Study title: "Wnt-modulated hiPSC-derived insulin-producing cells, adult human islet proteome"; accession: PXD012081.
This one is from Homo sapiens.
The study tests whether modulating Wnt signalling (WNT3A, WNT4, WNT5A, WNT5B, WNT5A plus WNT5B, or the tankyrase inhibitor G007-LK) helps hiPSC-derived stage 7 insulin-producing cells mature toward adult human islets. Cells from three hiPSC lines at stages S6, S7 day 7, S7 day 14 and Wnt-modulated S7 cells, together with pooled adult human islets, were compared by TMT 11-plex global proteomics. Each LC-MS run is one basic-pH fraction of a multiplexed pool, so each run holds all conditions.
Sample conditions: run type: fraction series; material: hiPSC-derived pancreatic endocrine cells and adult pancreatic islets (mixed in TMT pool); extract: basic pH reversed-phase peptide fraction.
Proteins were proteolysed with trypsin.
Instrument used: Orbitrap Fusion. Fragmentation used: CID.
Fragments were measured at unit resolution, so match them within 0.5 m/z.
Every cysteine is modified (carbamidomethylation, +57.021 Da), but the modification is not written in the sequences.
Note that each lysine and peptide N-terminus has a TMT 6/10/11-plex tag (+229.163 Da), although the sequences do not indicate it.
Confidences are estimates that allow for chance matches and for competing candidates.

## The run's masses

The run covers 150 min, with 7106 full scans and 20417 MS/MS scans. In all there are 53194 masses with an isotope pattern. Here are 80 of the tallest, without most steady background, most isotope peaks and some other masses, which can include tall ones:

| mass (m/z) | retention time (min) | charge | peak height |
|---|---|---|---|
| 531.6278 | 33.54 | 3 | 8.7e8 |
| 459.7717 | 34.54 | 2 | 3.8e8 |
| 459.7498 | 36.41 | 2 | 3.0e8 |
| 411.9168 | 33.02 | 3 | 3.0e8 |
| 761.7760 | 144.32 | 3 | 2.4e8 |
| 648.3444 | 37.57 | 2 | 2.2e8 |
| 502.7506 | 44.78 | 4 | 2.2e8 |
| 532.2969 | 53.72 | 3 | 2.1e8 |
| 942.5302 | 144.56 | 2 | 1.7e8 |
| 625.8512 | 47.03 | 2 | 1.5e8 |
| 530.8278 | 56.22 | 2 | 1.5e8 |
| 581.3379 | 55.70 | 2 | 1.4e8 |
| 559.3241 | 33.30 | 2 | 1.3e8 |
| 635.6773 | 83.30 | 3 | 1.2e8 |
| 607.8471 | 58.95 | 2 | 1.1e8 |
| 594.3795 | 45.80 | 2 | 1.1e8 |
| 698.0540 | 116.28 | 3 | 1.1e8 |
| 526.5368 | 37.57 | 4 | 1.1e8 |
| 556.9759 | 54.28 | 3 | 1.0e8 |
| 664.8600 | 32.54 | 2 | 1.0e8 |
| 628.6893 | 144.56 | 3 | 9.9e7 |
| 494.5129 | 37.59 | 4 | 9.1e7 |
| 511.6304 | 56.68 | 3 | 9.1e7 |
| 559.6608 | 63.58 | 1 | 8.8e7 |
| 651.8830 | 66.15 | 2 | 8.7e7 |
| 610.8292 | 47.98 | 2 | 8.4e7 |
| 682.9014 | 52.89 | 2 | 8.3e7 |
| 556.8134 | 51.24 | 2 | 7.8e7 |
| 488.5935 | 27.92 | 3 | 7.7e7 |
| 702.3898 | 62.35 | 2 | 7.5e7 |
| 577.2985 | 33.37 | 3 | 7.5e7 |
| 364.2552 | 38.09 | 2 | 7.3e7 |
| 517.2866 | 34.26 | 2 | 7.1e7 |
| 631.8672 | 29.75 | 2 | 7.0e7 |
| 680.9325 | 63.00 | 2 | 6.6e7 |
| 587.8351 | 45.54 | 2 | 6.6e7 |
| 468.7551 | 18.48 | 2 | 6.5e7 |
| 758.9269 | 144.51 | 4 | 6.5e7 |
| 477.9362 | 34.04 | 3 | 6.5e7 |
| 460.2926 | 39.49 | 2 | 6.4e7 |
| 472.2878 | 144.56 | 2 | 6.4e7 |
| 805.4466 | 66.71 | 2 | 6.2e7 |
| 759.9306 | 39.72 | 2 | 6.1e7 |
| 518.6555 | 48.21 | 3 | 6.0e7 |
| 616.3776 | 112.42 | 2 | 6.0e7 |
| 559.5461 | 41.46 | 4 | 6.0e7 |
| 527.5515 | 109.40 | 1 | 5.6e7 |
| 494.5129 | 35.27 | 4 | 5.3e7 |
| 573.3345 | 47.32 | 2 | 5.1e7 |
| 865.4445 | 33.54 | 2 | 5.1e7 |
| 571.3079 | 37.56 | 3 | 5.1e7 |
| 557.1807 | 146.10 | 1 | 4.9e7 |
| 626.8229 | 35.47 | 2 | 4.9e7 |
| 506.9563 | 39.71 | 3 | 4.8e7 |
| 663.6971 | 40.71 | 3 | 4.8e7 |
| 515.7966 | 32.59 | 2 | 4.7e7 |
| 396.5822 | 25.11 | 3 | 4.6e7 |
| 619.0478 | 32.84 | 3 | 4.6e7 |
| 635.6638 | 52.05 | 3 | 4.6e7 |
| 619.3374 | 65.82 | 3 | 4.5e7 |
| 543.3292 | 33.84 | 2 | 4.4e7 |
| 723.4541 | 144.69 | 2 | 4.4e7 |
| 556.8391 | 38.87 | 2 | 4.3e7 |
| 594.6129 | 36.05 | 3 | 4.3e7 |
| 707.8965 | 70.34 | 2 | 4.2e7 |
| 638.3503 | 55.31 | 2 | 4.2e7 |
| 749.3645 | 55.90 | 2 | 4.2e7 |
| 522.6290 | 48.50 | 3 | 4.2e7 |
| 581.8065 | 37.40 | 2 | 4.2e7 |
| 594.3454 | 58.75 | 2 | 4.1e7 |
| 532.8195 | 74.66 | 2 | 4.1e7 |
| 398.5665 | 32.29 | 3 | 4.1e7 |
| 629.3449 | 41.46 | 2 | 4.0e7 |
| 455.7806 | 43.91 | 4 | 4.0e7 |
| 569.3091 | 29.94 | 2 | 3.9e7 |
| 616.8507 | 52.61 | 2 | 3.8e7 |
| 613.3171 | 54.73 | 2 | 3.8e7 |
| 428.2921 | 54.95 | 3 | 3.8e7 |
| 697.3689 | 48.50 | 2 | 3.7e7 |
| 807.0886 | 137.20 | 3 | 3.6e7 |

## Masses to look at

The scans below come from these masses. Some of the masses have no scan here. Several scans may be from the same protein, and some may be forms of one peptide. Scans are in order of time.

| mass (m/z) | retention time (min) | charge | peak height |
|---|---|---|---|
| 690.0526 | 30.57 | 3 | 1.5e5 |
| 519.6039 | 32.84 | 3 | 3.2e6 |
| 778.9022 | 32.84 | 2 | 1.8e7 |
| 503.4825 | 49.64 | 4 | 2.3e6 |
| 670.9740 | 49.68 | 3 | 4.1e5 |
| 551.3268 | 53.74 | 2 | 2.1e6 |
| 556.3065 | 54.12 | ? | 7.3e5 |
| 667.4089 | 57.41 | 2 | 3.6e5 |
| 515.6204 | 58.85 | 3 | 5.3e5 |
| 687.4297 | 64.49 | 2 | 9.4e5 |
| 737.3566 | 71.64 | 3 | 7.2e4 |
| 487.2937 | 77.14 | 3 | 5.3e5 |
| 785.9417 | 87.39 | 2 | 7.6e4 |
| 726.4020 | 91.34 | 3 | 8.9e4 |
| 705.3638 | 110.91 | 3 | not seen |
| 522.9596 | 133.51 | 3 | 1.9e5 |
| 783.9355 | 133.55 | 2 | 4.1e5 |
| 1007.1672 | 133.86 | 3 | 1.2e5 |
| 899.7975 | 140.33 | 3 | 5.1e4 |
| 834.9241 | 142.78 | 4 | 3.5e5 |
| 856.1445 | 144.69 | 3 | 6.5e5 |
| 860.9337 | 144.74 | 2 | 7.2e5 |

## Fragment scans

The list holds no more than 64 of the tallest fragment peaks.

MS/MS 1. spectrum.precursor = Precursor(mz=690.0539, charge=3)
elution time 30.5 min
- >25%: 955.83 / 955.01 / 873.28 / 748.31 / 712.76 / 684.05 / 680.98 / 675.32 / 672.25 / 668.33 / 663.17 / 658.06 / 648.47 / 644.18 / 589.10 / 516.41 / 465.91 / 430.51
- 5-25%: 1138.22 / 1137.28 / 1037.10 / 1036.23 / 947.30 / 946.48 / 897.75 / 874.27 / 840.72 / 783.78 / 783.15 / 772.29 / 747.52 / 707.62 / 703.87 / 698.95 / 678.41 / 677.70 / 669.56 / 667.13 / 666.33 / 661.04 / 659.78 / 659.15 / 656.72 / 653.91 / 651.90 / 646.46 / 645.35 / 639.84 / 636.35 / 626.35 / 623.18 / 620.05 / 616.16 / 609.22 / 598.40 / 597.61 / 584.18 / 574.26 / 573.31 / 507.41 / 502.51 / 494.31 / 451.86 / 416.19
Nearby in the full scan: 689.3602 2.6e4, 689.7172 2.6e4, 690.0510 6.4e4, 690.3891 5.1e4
Best candidate: KGSQATYTQAANNVR selected as M+1 (confidence 99%)
Source protein: Inactive pancreatic lipase-related protein 1 (PNLIPRP1, P54315)
Ions assigned:
| m/z | ion |
|---|---|
| 516.41 | b6 2+ |
| 648.47 | b8 2+ |
| 712.76 | y13 2+ or b9 2+ |
| 644.18 | y6 |
| 465.91 | b5 2+ |
| 873.28 | y8 |
| 573.31 | y5 |
| 626.35 | b2-H2O or y6-H2O |
| 645.35 | y6 13C |
| 772.29 | y7 |
| 874.27 | y8 13C |
| 1036.23 | y9 |
| 574.26 | y5 13C |
| 1137.28 | y10 |

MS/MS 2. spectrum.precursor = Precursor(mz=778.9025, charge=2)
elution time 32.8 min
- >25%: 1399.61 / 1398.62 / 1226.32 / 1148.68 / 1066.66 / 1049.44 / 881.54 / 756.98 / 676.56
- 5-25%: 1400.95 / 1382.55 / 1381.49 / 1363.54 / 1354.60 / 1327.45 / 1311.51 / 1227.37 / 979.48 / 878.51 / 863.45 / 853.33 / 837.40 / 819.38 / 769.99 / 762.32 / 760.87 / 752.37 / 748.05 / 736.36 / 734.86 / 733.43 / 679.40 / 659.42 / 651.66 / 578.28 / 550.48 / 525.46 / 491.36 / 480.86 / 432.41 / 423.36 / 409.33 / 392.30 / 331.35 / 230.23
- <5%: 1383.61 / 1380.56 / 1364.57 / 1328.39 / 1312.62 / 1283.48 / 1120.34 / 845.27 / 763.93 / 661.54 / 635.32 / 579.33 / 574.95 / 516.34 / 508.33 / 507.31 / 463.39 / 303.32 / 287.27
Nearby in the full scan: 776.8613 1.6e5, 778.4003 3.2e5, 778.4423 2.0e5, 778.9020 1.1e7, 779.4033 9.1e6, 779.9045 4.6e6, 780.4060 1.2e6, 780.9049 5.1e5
Best candidate: TCSTTTPAVYAR (confidence 99%)
Source protein: Chymotrypsinogen B2 (CTRB2, Q6GPI1)
Ions assigned:
| m/z | ion |
|---|---|
| 881.54 | b6 |
| 1148.68 | b9 |
| 676.56 | y6 |
| 1049.44 | b8 |
| 1066.66 | y10 |
| 769.99 | precursor-H2O 2+ |
| 878.51 | y8 |
| 979.48 | y9 |
| 863.45 | b6-H2O |
| 679.40 | b4 |
| 1382.55 | b11 |
| 1311.51 | b10 |
| 491.36 | b2 |
| 331.35 | b1 |
| 578.28 | b3 |
| 392.30 | y3-NH3 |
| 409.33 | y3 |
| 550.48 | a3 |
| 762.32 | b5-H2O |
| 659.42 | y6-NH3 |
| 752.37 | a5 |
| 463.39 | a2 |
| 303.32 | a1 |
| 661.54 | b4-H2O |
| 1383.61 | b11 13C |
| 508.33 | y4 |
| 1312.62 | b10 13C |

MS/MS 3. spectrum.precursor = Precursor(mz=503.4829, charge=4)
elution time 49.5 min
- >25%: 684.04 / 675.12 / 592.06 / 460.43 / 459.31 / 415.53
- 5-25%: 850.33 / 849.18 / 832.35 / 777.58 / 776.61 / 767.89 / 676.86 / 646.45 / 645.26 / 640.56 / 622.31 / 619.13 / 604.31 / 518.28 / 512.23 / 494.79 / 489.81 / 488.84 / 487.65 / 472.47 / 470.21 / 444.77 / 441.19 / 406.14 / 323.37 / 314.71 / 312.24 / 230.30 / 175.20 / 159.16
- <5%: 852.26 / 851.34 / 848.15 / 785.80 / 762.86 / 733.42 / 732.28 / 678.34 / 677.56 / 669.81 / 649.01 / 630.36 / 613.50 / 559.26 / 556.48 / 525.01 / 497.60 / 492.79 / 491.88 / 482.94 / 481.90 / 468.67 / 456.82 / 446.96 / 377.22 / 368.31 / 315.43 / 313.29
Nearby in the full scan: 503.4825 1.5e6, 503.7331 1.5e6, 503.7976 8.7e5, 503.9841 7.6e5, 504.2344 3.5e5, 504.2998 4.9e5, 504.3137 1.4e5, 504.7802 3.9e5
Best candidate: DDGCYRGEPSWFHR (confidence 99%)
Source protein: Transgelin-3 (TAGLN3, Q9UI15)
Ions assigned:
| m/z | ion |
|---|---|
| 592.06 | b8 2+ |
| 684.04 | b10 2+ |
| 459.31 | y3 |
| 675.12 | b10-H2O 2+ |
| 415.53 | y6 2+ |
| 776.61 | y12 2+ |
| 645.26 | y4 |
| 312.24 | y2 |
| 323.37 | y4 2+ |
| 230.30 | y3 2+ |
| 850.33 | b12 2+ |
| 518.28 | b7-H2O 2+ or y12 3+ |
| 175.20 | y1 |
| 159.16 | W immonium |
| 646.45 | y4 13C |

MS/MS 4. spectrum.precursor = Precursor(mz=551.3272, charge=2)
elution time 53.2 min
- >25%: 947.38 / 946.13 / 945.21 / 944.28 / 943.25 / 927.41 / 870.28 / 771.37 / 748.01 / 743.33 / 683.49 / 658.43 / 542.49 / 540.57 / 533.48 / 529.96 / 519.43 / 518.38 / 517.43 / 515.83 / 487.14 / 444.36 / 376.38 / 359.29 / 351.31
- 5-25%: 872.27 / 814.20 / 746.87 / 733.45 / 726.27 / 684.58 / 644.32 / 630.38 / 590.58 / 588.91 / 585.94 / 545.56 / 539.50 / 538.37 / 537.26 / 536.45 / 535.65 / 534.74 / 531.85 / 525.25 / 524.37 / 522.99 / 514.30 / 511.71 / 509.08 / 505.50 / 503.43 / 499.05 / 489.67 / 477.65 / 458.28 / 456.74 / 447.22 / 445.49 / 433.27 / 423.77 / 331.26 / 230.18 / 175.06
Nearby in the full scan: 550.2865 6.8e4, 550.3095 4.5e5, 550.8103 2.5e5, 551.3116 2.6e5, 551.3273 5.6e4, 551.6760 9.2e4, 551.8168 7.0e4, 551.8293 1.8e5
Best candidate: EVAELVGR (confidence 98%)
Source protein: NLR family member X1 (NLRX1, Q86UT6)
Ions assigned:
| m/z | ion |
|---|---|
| 542.49 | precursor-H2O 2+ |
| 658.43 | b4 |
| 444.36 | y4 |
| 771.37 | b5 |
| 743.33 | y7 |
| 927.41 | b7 |
| 870.28 | b6 |
| 359.29 | b1 |
| 458.28 | b2 |
| 644.32 | y6 |
| 445.49 | y4 13C |
| 175.06 | y1 |
| 331.26 | y3 or a1 |

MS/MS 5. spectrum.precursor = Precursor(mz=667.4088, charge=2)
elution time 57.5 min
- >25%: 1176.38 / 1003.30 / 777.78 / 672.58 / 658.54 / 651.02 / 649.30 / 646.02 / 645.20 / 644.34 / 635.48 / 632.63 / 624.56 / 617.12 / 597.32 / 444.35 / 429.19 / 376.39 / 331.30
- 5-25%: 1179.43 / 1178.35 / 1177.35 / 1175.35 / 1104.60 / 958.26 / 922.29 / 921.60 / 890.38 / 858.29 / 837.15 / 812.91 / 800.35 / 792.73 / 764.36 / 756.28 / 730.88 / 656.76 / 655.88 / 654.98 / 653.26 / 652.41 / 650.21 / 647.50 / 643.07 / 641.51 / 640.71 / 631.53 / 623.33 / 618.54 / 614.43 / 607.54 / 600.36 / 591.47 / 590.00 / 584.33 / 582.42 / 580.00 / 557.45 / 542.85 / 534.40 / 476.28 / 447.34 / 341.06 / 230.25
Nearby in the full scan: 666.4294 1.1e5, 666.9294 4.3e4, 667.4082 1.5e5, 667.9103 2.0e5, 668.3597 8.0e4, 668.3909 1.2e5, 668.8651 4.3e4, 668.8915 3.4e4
Best candidate: TLLDQSAK (confidence 99%)
Source protein: Dual oxidase maturation factor 2 (DUOXA2, Q1HG44)
Ions assigned:
| m/z | ion |
|---|---|
| 658.54 | precursor-H2O 2+ |
| 672.58 | b4 |
| 376.39 | y1 |
| 331.30 | b1 |
| 444.35 | b2 |
| 557.45 | b3 |
| 447.34 | y2 |
| 534.40 | y3 |

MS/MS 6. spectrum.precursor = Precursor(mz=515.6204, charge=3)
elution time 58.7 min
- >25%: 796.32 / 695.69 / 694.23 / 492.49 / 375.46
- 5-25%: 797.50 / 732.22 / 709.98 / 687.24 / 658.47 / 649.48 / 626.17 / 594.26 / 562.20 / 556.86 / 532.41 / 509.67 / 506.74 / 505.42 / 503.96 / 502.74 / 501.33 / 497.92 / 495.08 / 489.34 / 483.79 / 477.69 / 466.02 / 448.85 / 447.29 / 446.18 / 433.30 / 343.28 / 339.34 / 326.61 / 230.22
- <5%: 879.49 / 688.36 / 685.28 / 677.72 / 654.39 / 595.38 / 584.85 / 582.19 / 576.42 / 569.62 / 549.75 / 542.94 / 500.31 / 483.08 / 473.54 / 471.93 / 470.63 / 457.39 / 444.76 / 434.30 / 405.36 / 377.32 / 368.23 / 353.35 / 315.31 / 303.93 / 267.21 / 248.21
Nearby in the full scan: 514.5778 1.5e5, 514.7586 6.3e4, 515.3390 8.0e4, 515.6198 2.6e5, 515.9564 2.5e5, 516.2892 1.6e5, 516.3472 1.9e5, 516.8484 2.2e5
Best candidate: FRTDFSEGK (confidence 99%)
Source protein: DnaJ homolog subfamily C member 13 (DNAJC13, O75165)
Ions assigned:
| m/z | ion |
|---|---|
| 375.46 | b4 2+ |
| 492.49 | b6 2+ |
| 796.32 | y5 |
| 433.30 | y2 |
| 509.67 | precursor-H2O 3+ |
| 649.48 | y4 |
| 506.74 | y7 2+ |
| 556.86 | b7 2+ |
| 448.85 | b5 2+ |
| 505.42 | a2 |
| 562.20 | y3 |
| 797.50 | y5 13C |
| 377.32 | b1 |
| 434.30 | y2 13C |

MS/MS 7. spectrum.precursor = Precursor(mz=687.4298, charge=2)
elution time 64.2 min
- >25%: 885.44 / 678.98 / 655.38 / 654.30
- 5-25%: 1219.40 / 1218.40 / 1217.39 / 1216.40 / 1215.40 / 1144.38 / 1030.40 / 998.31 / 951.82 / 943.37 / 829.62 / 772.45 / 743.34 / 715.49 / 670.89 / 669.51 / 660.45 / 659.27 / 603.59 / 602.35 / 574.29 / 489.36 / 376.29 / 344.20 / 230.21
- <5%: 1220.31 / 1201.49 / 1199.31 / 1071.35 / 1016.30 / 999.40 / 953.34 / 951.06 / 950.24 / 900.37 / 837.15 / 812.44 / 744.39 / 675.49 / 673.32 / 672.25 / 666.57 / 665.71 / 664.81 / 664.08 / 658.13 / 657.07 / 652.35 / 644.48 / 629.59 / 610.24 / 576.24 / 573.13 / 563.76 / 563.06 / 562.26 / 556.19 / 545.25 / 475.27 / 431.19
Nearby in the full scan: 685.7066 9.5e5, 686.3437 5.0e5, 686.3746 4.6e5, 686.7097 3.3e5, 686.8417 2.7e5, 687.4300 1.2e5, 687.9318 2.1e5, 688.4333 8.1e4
Best candidate: NSNNLIIK (confidence 99%)
Source protein: Pannexin-1 (PANX1, Q96RD7)
Ions assigned:
| m/z | ion |
|---|---|
| 885.44 | b6 |
| 489.36 | y2 |
| 376.29 | y1 |
| 772.45 | b5 |
| 998.31 | b7 |
| 602.35 | y3 |
| 659.27 | b4 |
| 715.49 | y4 |
| 829.62 | y5 |
| 344.20 | b1 |
| 660.45 | b4 13C |
| 999.40 | b7 13C |
| 545.25 | b3 |
| 431.19 | b2 |
| 812.44 | y5-NH3 |

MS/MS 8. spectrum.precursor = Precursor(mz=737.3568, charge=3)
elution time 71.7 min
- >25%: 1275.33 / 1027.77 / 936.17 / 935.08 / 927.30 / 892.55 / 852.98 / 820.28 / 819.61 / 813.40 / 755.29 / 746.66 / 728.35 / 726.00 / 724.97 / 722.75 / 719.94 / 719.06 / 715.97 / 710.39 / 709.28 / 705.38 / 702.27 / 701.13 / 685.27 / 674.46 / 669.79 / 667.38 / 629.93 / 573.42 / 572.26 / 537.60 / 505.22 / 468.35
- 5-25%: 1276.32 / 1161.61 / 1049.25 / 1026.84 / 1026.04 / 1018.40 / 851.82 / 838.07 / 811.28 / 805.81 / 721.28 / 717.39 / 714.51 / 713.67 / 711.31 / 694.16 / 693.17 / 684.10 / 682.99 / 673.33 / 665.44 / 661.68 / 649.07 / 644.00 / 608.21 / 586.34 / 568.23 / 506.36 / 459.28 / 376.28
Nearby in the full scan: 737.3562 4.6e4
Best candidate: DGPSVQNFSNPHEPWNR (confidence 99%)
Source protein: Autism susceptibility gene 2 protein (AUTS2, Q8WXX7)
Ions assigned:
| m/z | ion |
|---|---|
| 572.26 | y4 |
| 819.61 | b13 2+ |
| 701.13 | y5 |
| 685.27 | b5 |
| 927.30 | b7 |
| 755.29 | b12 2+ |
| 468.35 | y7 2+ |
| 573.42 | y4 13C |
| 1275.33 | b10 |
| 537.60 | b8 2+ |
| 684.10 | y5-NH3 |
| 838.07 | y6 |
| 586.34 | b4 |
| 1018.40 | b16 2+ |
| 1276.32 | b10 13C |
| 1161.61 | b9 |
| 568.23 | b4-H2O |
| 1049.25 | y8 |

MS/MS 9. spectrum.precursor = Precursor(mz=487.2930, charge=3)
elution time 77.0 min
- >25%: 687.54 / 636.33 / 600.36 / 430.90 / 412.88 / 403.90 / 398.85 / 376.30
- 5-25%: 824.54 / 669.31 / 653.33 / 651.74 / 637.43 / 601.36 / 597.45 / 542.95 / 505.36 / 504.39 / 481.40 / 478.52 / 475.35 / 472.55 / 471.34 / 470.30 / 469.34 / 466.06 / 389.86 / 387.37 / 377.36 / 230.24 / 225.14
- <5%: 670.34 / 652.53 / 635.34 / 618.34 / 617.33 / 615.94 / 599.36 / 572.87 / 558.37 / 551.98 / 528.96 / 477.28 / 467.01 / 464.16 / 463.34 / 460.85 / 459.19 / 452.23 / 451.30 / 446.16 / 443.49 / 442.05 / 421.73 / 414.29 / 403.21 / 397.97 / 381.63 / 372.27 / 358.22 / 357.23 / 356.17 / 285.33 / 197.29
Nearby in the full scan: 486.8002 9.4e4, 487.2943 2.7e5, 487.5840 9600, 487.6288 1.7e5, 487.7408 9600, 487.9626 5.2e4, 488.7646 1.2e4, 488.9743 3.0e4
Best candidate: GALESHFLK (confidence 98%)
Source protein: POU domain, class 3, transcription factor 1 (POU3F1, Q03052) (or a close relative)
Ions assigned:
| m/z | ion |
|---|---|
| 412.88 | b6 2+ |
| 636.33 | y3 |
| 430.90 | y5 2+ |
| 600.36 | b4 |
| 687.54 | b5 |
| 403.90 | b6-H2O 2+ |
| 376.30 | y1 |
| 481.40 | precursor-H2O 3+ |
| 637.43 | y3 13C |
| 387.37 | y4 2+ |
| 542.95 | b8 2+ or y7-H2O 2+ |
| 669.31 | b5-H2O |
| 601.36 | b4 13C |
| 824.54 | b6 |
| 377.36 | y1 13C |
| 551.98 | y7 2+ |
| 670.34 | b5-H2O 13C |

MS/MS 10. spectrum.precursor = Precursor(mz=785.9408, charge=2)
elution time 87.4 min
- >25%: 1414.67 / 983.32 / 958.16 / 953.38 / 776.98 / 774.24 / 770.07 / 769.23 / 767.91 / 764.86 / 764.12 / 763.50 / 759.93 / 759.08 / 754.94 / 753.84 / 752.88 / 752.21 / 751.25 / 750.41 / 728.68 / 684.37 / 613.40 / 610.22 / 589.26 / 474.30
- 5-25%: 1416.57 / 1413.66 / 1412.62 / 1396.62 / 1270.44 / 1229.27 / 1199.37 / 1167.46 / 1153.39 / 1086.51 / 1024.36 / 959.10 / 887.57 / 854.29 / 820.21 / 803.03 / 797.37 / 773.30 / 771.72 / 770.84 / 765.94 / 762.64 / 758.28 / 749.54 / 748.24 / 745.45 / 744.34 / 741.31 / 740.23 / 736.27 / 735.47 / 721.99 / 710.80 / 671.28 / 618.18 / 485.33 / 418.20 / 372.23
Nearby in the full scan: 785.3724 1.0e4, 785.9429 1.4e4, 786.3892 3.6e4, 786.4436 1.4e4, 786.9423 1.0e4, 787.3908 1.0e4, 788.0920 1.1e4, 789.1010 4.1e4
Best candidate: AALQALGVAEGGER (confidence 99%)
Source protein: Phosphatidylinositol 3-kinase regulatory subunit beta (PIK3R2, O00459)
Ions assigned:
| m/z | ion |
|---|---|
| 776.98 | precursor-H2O 2+ |
| 774.24 | y8 |
| 684.37 | b5 |
| 953.38 | b8 |
| 613.40 | b4 |
| 958.16 | y10 |
| 1086.51 | y11 |
| 1199.37 | y12 |
| 418.20 | y4 |
| 887.57 | y9 |
| 485.33 | b3 |
| 372.23 | b2 |
| 854.29 | b7 |
| 618.18 | y6 |
| 797.37 | b6 |
| 1024.36 | b9 |
| 959.10 | y10 13C |
| 1270.44 | y13 |
| 1153.39 | b10 |
| 1396.62 | b13 |

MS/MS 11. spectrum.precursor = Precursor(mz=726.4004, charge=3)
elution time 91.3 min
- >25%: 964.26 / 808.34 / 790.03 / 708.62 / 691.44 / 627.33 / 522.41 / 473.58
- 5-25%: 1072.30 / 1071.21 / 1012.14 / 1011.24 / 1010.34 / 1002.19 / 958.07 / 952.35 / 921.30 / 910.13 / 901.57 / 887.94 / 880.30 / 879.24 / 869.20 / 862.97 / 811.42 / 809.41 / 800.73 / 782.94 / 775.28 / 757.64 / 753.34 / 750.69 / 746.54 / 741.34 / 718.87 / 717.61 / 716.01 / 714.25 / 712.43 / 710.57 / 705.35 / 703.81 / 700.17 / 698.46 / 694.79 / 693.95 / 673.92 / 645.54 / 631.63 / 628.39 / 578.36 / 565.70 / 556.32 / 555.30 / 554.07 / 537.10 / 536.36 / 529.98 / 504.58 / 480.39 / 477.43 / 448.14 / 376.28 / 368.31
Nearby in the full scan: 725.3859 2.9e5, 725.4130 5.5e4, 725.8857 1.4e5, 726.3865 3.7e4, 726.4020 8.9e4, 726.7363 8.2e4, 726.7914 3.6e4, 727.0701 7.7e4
Best candidate: ENKDLACFYTTK (confidence 99%)
Source protein: DnaJ homolog subfamily C member 13 (DNAJC13, O75165)
Ions assigned:
| m/z | ion |
|---|---|
| 473.58 | b4 2+ |
| 645.54 | b7 2+ |
| 800.73 | b9 2+ |
| 376.28 | y1 |
| 477.43 | y2 |
| 910.13 | y11 2+ |
| 565.70 | b6 2+ |
| 578.36 | y3 |
| 741.34 | y4 |
| 529.98 | b5 2+ |
| 718.87 | b8 2+ |

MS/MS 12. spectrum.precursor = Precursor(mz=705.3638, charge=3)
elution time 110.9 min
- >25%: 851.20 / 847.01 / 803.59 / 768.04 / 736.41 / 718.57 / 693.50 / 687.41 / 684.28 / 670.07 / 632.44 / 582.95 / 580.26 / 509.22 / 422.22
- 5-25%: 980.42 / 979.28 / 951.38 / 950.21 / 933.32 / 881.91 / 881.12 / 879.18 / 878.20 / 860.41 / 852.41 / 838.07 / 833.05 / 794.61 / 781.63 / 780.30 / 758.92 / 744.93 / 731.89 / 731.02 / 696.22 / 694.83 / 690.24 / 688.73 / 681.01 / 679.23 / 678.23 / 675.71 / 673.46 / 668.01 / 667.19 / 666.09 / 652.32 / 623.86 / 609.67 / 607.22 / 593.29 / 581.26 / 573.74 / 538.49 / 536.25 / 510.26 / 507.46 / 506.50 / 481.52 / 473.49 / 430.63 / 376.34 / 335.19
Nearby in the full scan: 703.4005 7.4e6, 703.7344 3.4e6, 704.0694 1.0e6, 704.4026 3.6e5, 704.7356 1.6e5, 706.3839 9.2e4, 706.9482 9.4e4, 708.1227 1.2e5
Best candidate: IYSITATNAVDGVASSCR (confidence 99%)
Source protein: Endosome/lysosome-associated apoptosis and autophagy regulator family member 2 (ELAPOR2, A8MWY0)
Ions assigned:
| m/z | ion |
|---|---|
| 582.95 | b9 2+ |
| 768.04 | b13 2+ |
| 803.59 | b14 2+ |
| 509.22 | y4 |
| 736.41 | y7 |
| 632.44 | b10 2+ |
| 580.26 | y5 |
| 847.01 | b15 2+ |
| 718.57 | b12 2+ |
| 851.20 | y8 |
| 422.22 | y3 |
| 679.23 | y6 |
| 681.01 | b11-H2O 2+ |
| 950.21 | y9 |
| 690.24 | b11 2+ |
| 581.26 | y5 13C |
| 758.92 | b13-H2O 2+ |
| 794.61 | b14-H2O 2+ |
| 335.19 | y2 |
| 510.26 | y4 13C |
| 951.38 | y9 13C |
| 860.41 | b6-H2O |
| 838.07 | b15-H2O 2+ |
| 573.74 | b9-H2O 2+ |
| 593.29 | b3 |

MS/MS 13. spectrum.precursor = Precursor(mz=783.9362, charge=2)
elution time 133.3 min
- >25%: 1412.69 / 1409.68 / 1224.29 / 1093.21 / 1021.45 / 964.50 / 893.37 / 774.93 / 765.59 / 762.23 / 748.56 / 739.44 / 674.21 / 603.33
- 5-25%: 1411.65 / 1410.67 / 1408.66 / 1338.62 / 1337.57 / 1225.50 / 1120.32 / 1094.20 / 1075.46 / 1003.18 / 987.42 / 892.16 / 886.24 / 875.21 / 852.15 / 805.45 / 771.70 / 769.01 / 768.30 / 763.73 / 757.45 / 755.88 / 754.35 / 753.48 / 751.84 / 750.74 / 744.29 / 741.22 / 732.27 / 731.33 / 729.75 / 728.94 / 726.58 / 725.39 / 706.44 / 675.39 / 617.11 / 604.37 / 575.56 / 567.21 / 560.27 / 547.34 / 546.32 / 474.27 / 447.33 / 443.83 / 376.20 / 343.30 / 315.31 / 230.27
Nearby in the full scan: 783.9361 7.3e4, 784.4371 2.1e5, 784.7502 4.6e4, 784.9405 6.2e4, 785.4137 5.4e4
Best candidate: LMEAMSEVKA (confidence 99%)
Source protein: Vacuolar protein sorting-associated protein 33B (VPS33B, Q9H267)
Ions assigned:
| m/z | ion |
|---|---|
| 739.44 | b9 2+ |
| 762.23 | y5 |
| 603.33 | b3 |
| 674.21 | b4 |
| 964.50 | y7 |
| 1021.45 | b7 |
| 1224.29 | y9 |
| 774.93 | precursor-H2O 2+ |
| 893.37 | y6 |
| 343.30 | b1 |
| 546.32 | y3 |
| 447.33 | y2 |
| 805.45 | b5 |
| 1120.32 | b8 |
| 474.27 | b2 |
| 892.16 | b6 |
| 315.31 | a1 |
| 604.37 | b3 13C |
| 744.29 | y5-H2O |
| 1075.46 | y8-H2O |

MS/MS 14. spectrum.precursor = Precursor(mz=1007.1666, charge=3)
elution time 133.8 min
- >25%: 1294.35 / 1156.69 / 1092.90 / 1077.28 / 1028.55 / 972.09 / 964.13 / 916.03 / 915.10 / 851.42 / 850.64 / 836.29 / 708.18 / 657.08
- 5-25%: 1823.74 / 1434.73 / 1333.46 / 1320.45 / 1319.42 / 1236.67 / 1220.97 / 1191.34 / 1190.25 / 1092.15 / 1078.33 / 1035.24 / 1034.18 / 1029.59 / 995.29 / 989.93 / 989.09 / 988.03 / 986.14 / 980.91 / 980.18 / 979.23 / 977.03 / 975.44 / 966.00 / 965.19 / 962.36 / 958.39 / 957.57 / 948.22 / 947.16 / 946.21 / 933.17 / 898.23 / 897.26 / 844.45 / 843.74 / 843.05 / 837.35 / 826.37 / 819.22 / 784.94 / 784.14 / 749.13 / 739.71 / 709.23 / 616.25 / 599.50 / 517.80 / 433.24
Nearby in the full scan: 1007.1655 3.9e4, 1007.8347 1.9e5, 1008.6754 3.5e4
Best candidate: NASNPLAHYDTTADEILQQCDGK (confidence 99%)
Source protein: Cystathionine beta-synthase (CBS, P35520)
Ions assigned:
| m/z | ion |
|---|---|
| 972.09 | b16 2+ |
| 1156.69 | b19 2+ |
| 1294.35 | b21 2+ or b10-H2O |
| 836.29 | y5 |
| 1092.90 | b18 2+ |
| 964.13 | y6 |
| 1028.55 | b17 2+ |
| 1077.28 | y7 |
| 850.64 | b14 2+ |
| 708.18 | y4 |
| 915.10 | b15 2+ |
| 897.26 | b7 |
| 433.24 | y2 |
| 1078.33 | y7 13C |
| 947.16 | y6-NH3 |
| 819.22 | y5-NH3 |
| 517.80 | b8 2+ |
| 1034.18 | b8 |
| 1434.73 | y10 |
| 1190.25 | y8 |
| 599.50 | b9 2+ |
| 826.37 | b6 |
| 616.25 | b4 |
| 946.21 | y6-H2O |
| 965.19 | y6 13C |
| 1035.24 | b8 13C |
| 898.23 | b7 13C |
| 837.35 | y5 13C |
| 709.23 | y4 13C |
| 1191.34 | y8 13C |
| 784.14 | b13-H2O 2+ |
| 1319.42 | y9 |
| 948.22 | y6-NH3 13C |
| 1236.67 | b20 2+ |

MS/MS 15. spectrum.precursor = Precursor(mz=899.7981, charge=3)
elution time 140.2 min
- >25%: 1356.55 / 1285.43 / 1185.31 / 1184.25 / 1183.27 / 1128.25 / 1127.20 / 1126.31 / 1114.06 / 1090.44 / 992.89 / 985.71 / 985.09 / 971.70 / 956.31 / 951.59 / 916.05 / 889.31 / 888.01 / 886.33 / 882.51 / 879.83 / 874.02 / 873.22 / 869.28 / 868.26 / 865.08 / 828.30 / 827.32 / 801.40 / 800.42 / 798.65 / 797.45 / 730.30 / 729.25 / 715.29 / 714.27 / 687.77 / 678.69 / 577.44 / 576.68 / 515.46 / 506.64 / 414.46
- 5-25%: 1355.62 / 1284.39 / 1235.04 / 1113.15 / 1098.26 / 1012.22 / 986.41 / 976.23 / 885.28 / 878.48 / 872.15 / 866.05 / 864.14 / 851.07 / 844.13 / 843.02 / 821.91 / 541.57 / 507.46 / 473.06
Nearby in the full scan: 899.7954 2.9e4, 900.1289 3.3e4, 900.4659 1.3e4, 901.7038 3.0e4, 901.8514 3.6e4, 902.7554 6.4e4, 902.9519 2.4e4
Best candidate: LAANDLQGCAVATGPYHPIWTGR (confidence 99%)
Source protein: Reticulon-4 receptor (RTN4R, Q9BZR6)
Ions assigned:
| m/z | ion |
|---|---|
| 729.25 | y6 |
| 1090.44 | b19 2+ |
| 714.27 | b5 |
| 1183.27 | b20 2+ |
| 827.32 | b6 |
| 678.69 | y12 2+ |
| 992.89 | y18 2+ |
| 1126.31 | y9 |
| 985.09 | b17 2+ |
| 872.15 | y16 2+ |
| 1284.39 | y11 |
| 1355.62 | y12 |

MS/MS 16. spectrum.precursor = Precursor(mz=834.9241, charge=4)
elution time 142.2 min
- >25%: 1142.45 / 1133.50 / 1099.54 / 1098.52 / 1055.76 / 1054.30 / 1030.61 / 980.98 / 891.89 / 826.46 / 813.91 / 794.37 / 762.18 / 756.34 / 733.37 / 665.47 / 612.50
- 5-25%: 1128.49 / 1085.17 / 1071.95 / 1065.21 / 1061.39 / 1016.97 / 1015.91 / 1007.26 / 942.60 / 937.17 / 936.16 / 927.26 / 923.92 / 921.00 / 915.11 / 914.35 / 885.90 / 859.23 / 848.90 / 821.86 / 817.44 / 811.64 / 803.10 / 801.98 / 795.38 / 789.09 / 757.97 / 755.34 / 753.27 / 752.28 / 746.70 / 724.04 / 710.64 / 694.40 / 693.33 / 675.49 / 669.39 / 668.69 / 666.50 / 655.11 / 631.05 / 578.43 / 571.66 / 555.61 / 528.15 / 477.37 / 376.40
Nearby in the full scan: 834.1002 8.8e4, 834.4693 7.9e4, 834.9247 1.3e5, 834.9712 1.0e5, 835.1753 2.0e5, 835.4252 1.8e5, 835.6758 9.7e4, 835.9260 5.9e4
Best candidate: QFSTPFQLQCHLENVHSPYESTTK (confidence 99%)
Source protein: Pogo transposable element with ZNF domain (POGZ, Q7Z3K3)
Ions assigned:
| m/z | ion |
|---|---|
| 1142.45 | b17 2+ |
| 1054.30 | y7 |
| 665.47 | y4 |
| 980.98 | b14 2+ |
| 794.37 | y5 |
| 1098.52 | b16 2+ |
| 693.33 | b4 |
| 477.37 | y2 |
| 578.43 | y3 |
| 1015.91 | y15 2+ |
| 936.16 | y14 2+ |
| 666.50 | y4 13C |
| 795.38 | y5 13C |
| 376.40 | y1 |
| 694.40 | b4 13C |

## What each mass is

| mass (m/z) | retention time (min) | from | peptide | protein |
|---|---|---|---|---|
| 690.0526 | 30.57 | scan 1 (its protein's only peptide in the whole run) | KGSQATYTQAANNVR selected as M+1 | PNLIPRP1 (rests on one peptide) |
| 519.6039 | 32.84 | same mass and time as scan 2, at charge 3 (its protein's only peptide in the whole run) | TCSTTTPAVYAR | CTRB2 (rests on one peptide) |
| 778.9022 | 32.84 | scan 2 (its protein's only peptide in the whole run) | TCSTTTPAVYAR | CTRB2 (rests on one peptide) |
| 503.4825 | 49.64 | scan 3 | DDGCYRGEPSWFHR | TAGLN3 |
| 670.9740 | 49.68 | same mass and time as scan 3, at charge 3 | DDGCYRGEPSWFHR | TAGLN3 |
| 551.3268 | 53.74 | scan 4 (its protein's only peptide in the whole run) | EVAELVGR | NLRX1 (rests on one peptide) |
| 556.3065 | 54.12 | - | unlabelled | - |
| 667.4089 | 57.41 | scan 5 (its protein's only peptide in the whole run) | TLLDQSAK | DUOXA2 (rests on one peptide) |
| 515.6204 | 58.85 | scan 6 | FRTDFSEGK | DNAJC13 |
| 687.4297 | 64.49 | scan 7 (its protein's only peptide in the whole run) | NSNNLIIK | PANX1 (rests on one peptide) |
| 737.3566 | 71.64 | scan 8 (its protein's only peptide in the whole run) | DGPSVQNFSNPHEPWNR | AUTS2 (rests on one peptide) |
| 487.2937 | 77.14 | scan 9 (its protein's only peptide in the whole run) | GALESHFLK | POU3F1 (or a close relative) (rests on one peptide) |
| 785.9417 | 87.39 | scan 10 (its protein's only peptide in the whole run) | AALQALGVAEGGER | PIK3R2 (rests on one peptide) |
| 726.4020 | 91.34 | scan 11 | ENKDLACFYTTK | DNAJC13 |
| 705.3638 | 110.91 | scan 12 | IYSITATNAVDGVASSCR | ELAPOR2 |
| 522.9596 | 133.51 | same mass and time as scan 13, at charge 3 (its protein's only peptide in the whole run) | LMEAMSEVKA | VPS33B (rests on one peptide) |
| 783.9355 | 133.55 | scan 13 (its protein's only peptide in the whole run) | LMEAMSEVKA | VPS33B (rests on one peptide) |
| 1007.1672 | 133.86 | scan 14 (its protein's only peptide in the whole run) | NASNPLAHYDTTADEILQQCDGK | CBS (rests on one peptide) |
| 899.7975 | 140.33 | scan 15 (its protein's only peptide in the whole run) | LAANDLQGCAVATGPYHPIWTGR | RTN4R (rests on one peptide) |
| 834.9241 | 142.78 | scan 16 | QFSTPFQLQCHLENVHSPYESTTK | POGZ |
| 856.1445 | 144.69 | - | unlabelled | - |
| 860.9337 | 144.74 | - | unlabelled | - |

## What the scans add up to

- Scans 6 and 11: 2 peptides of DnaJ homolog subfamily C member 13 (DNAJC13, O75165). These scans cover residues 6-17 and 100-108 of its 2243 residues.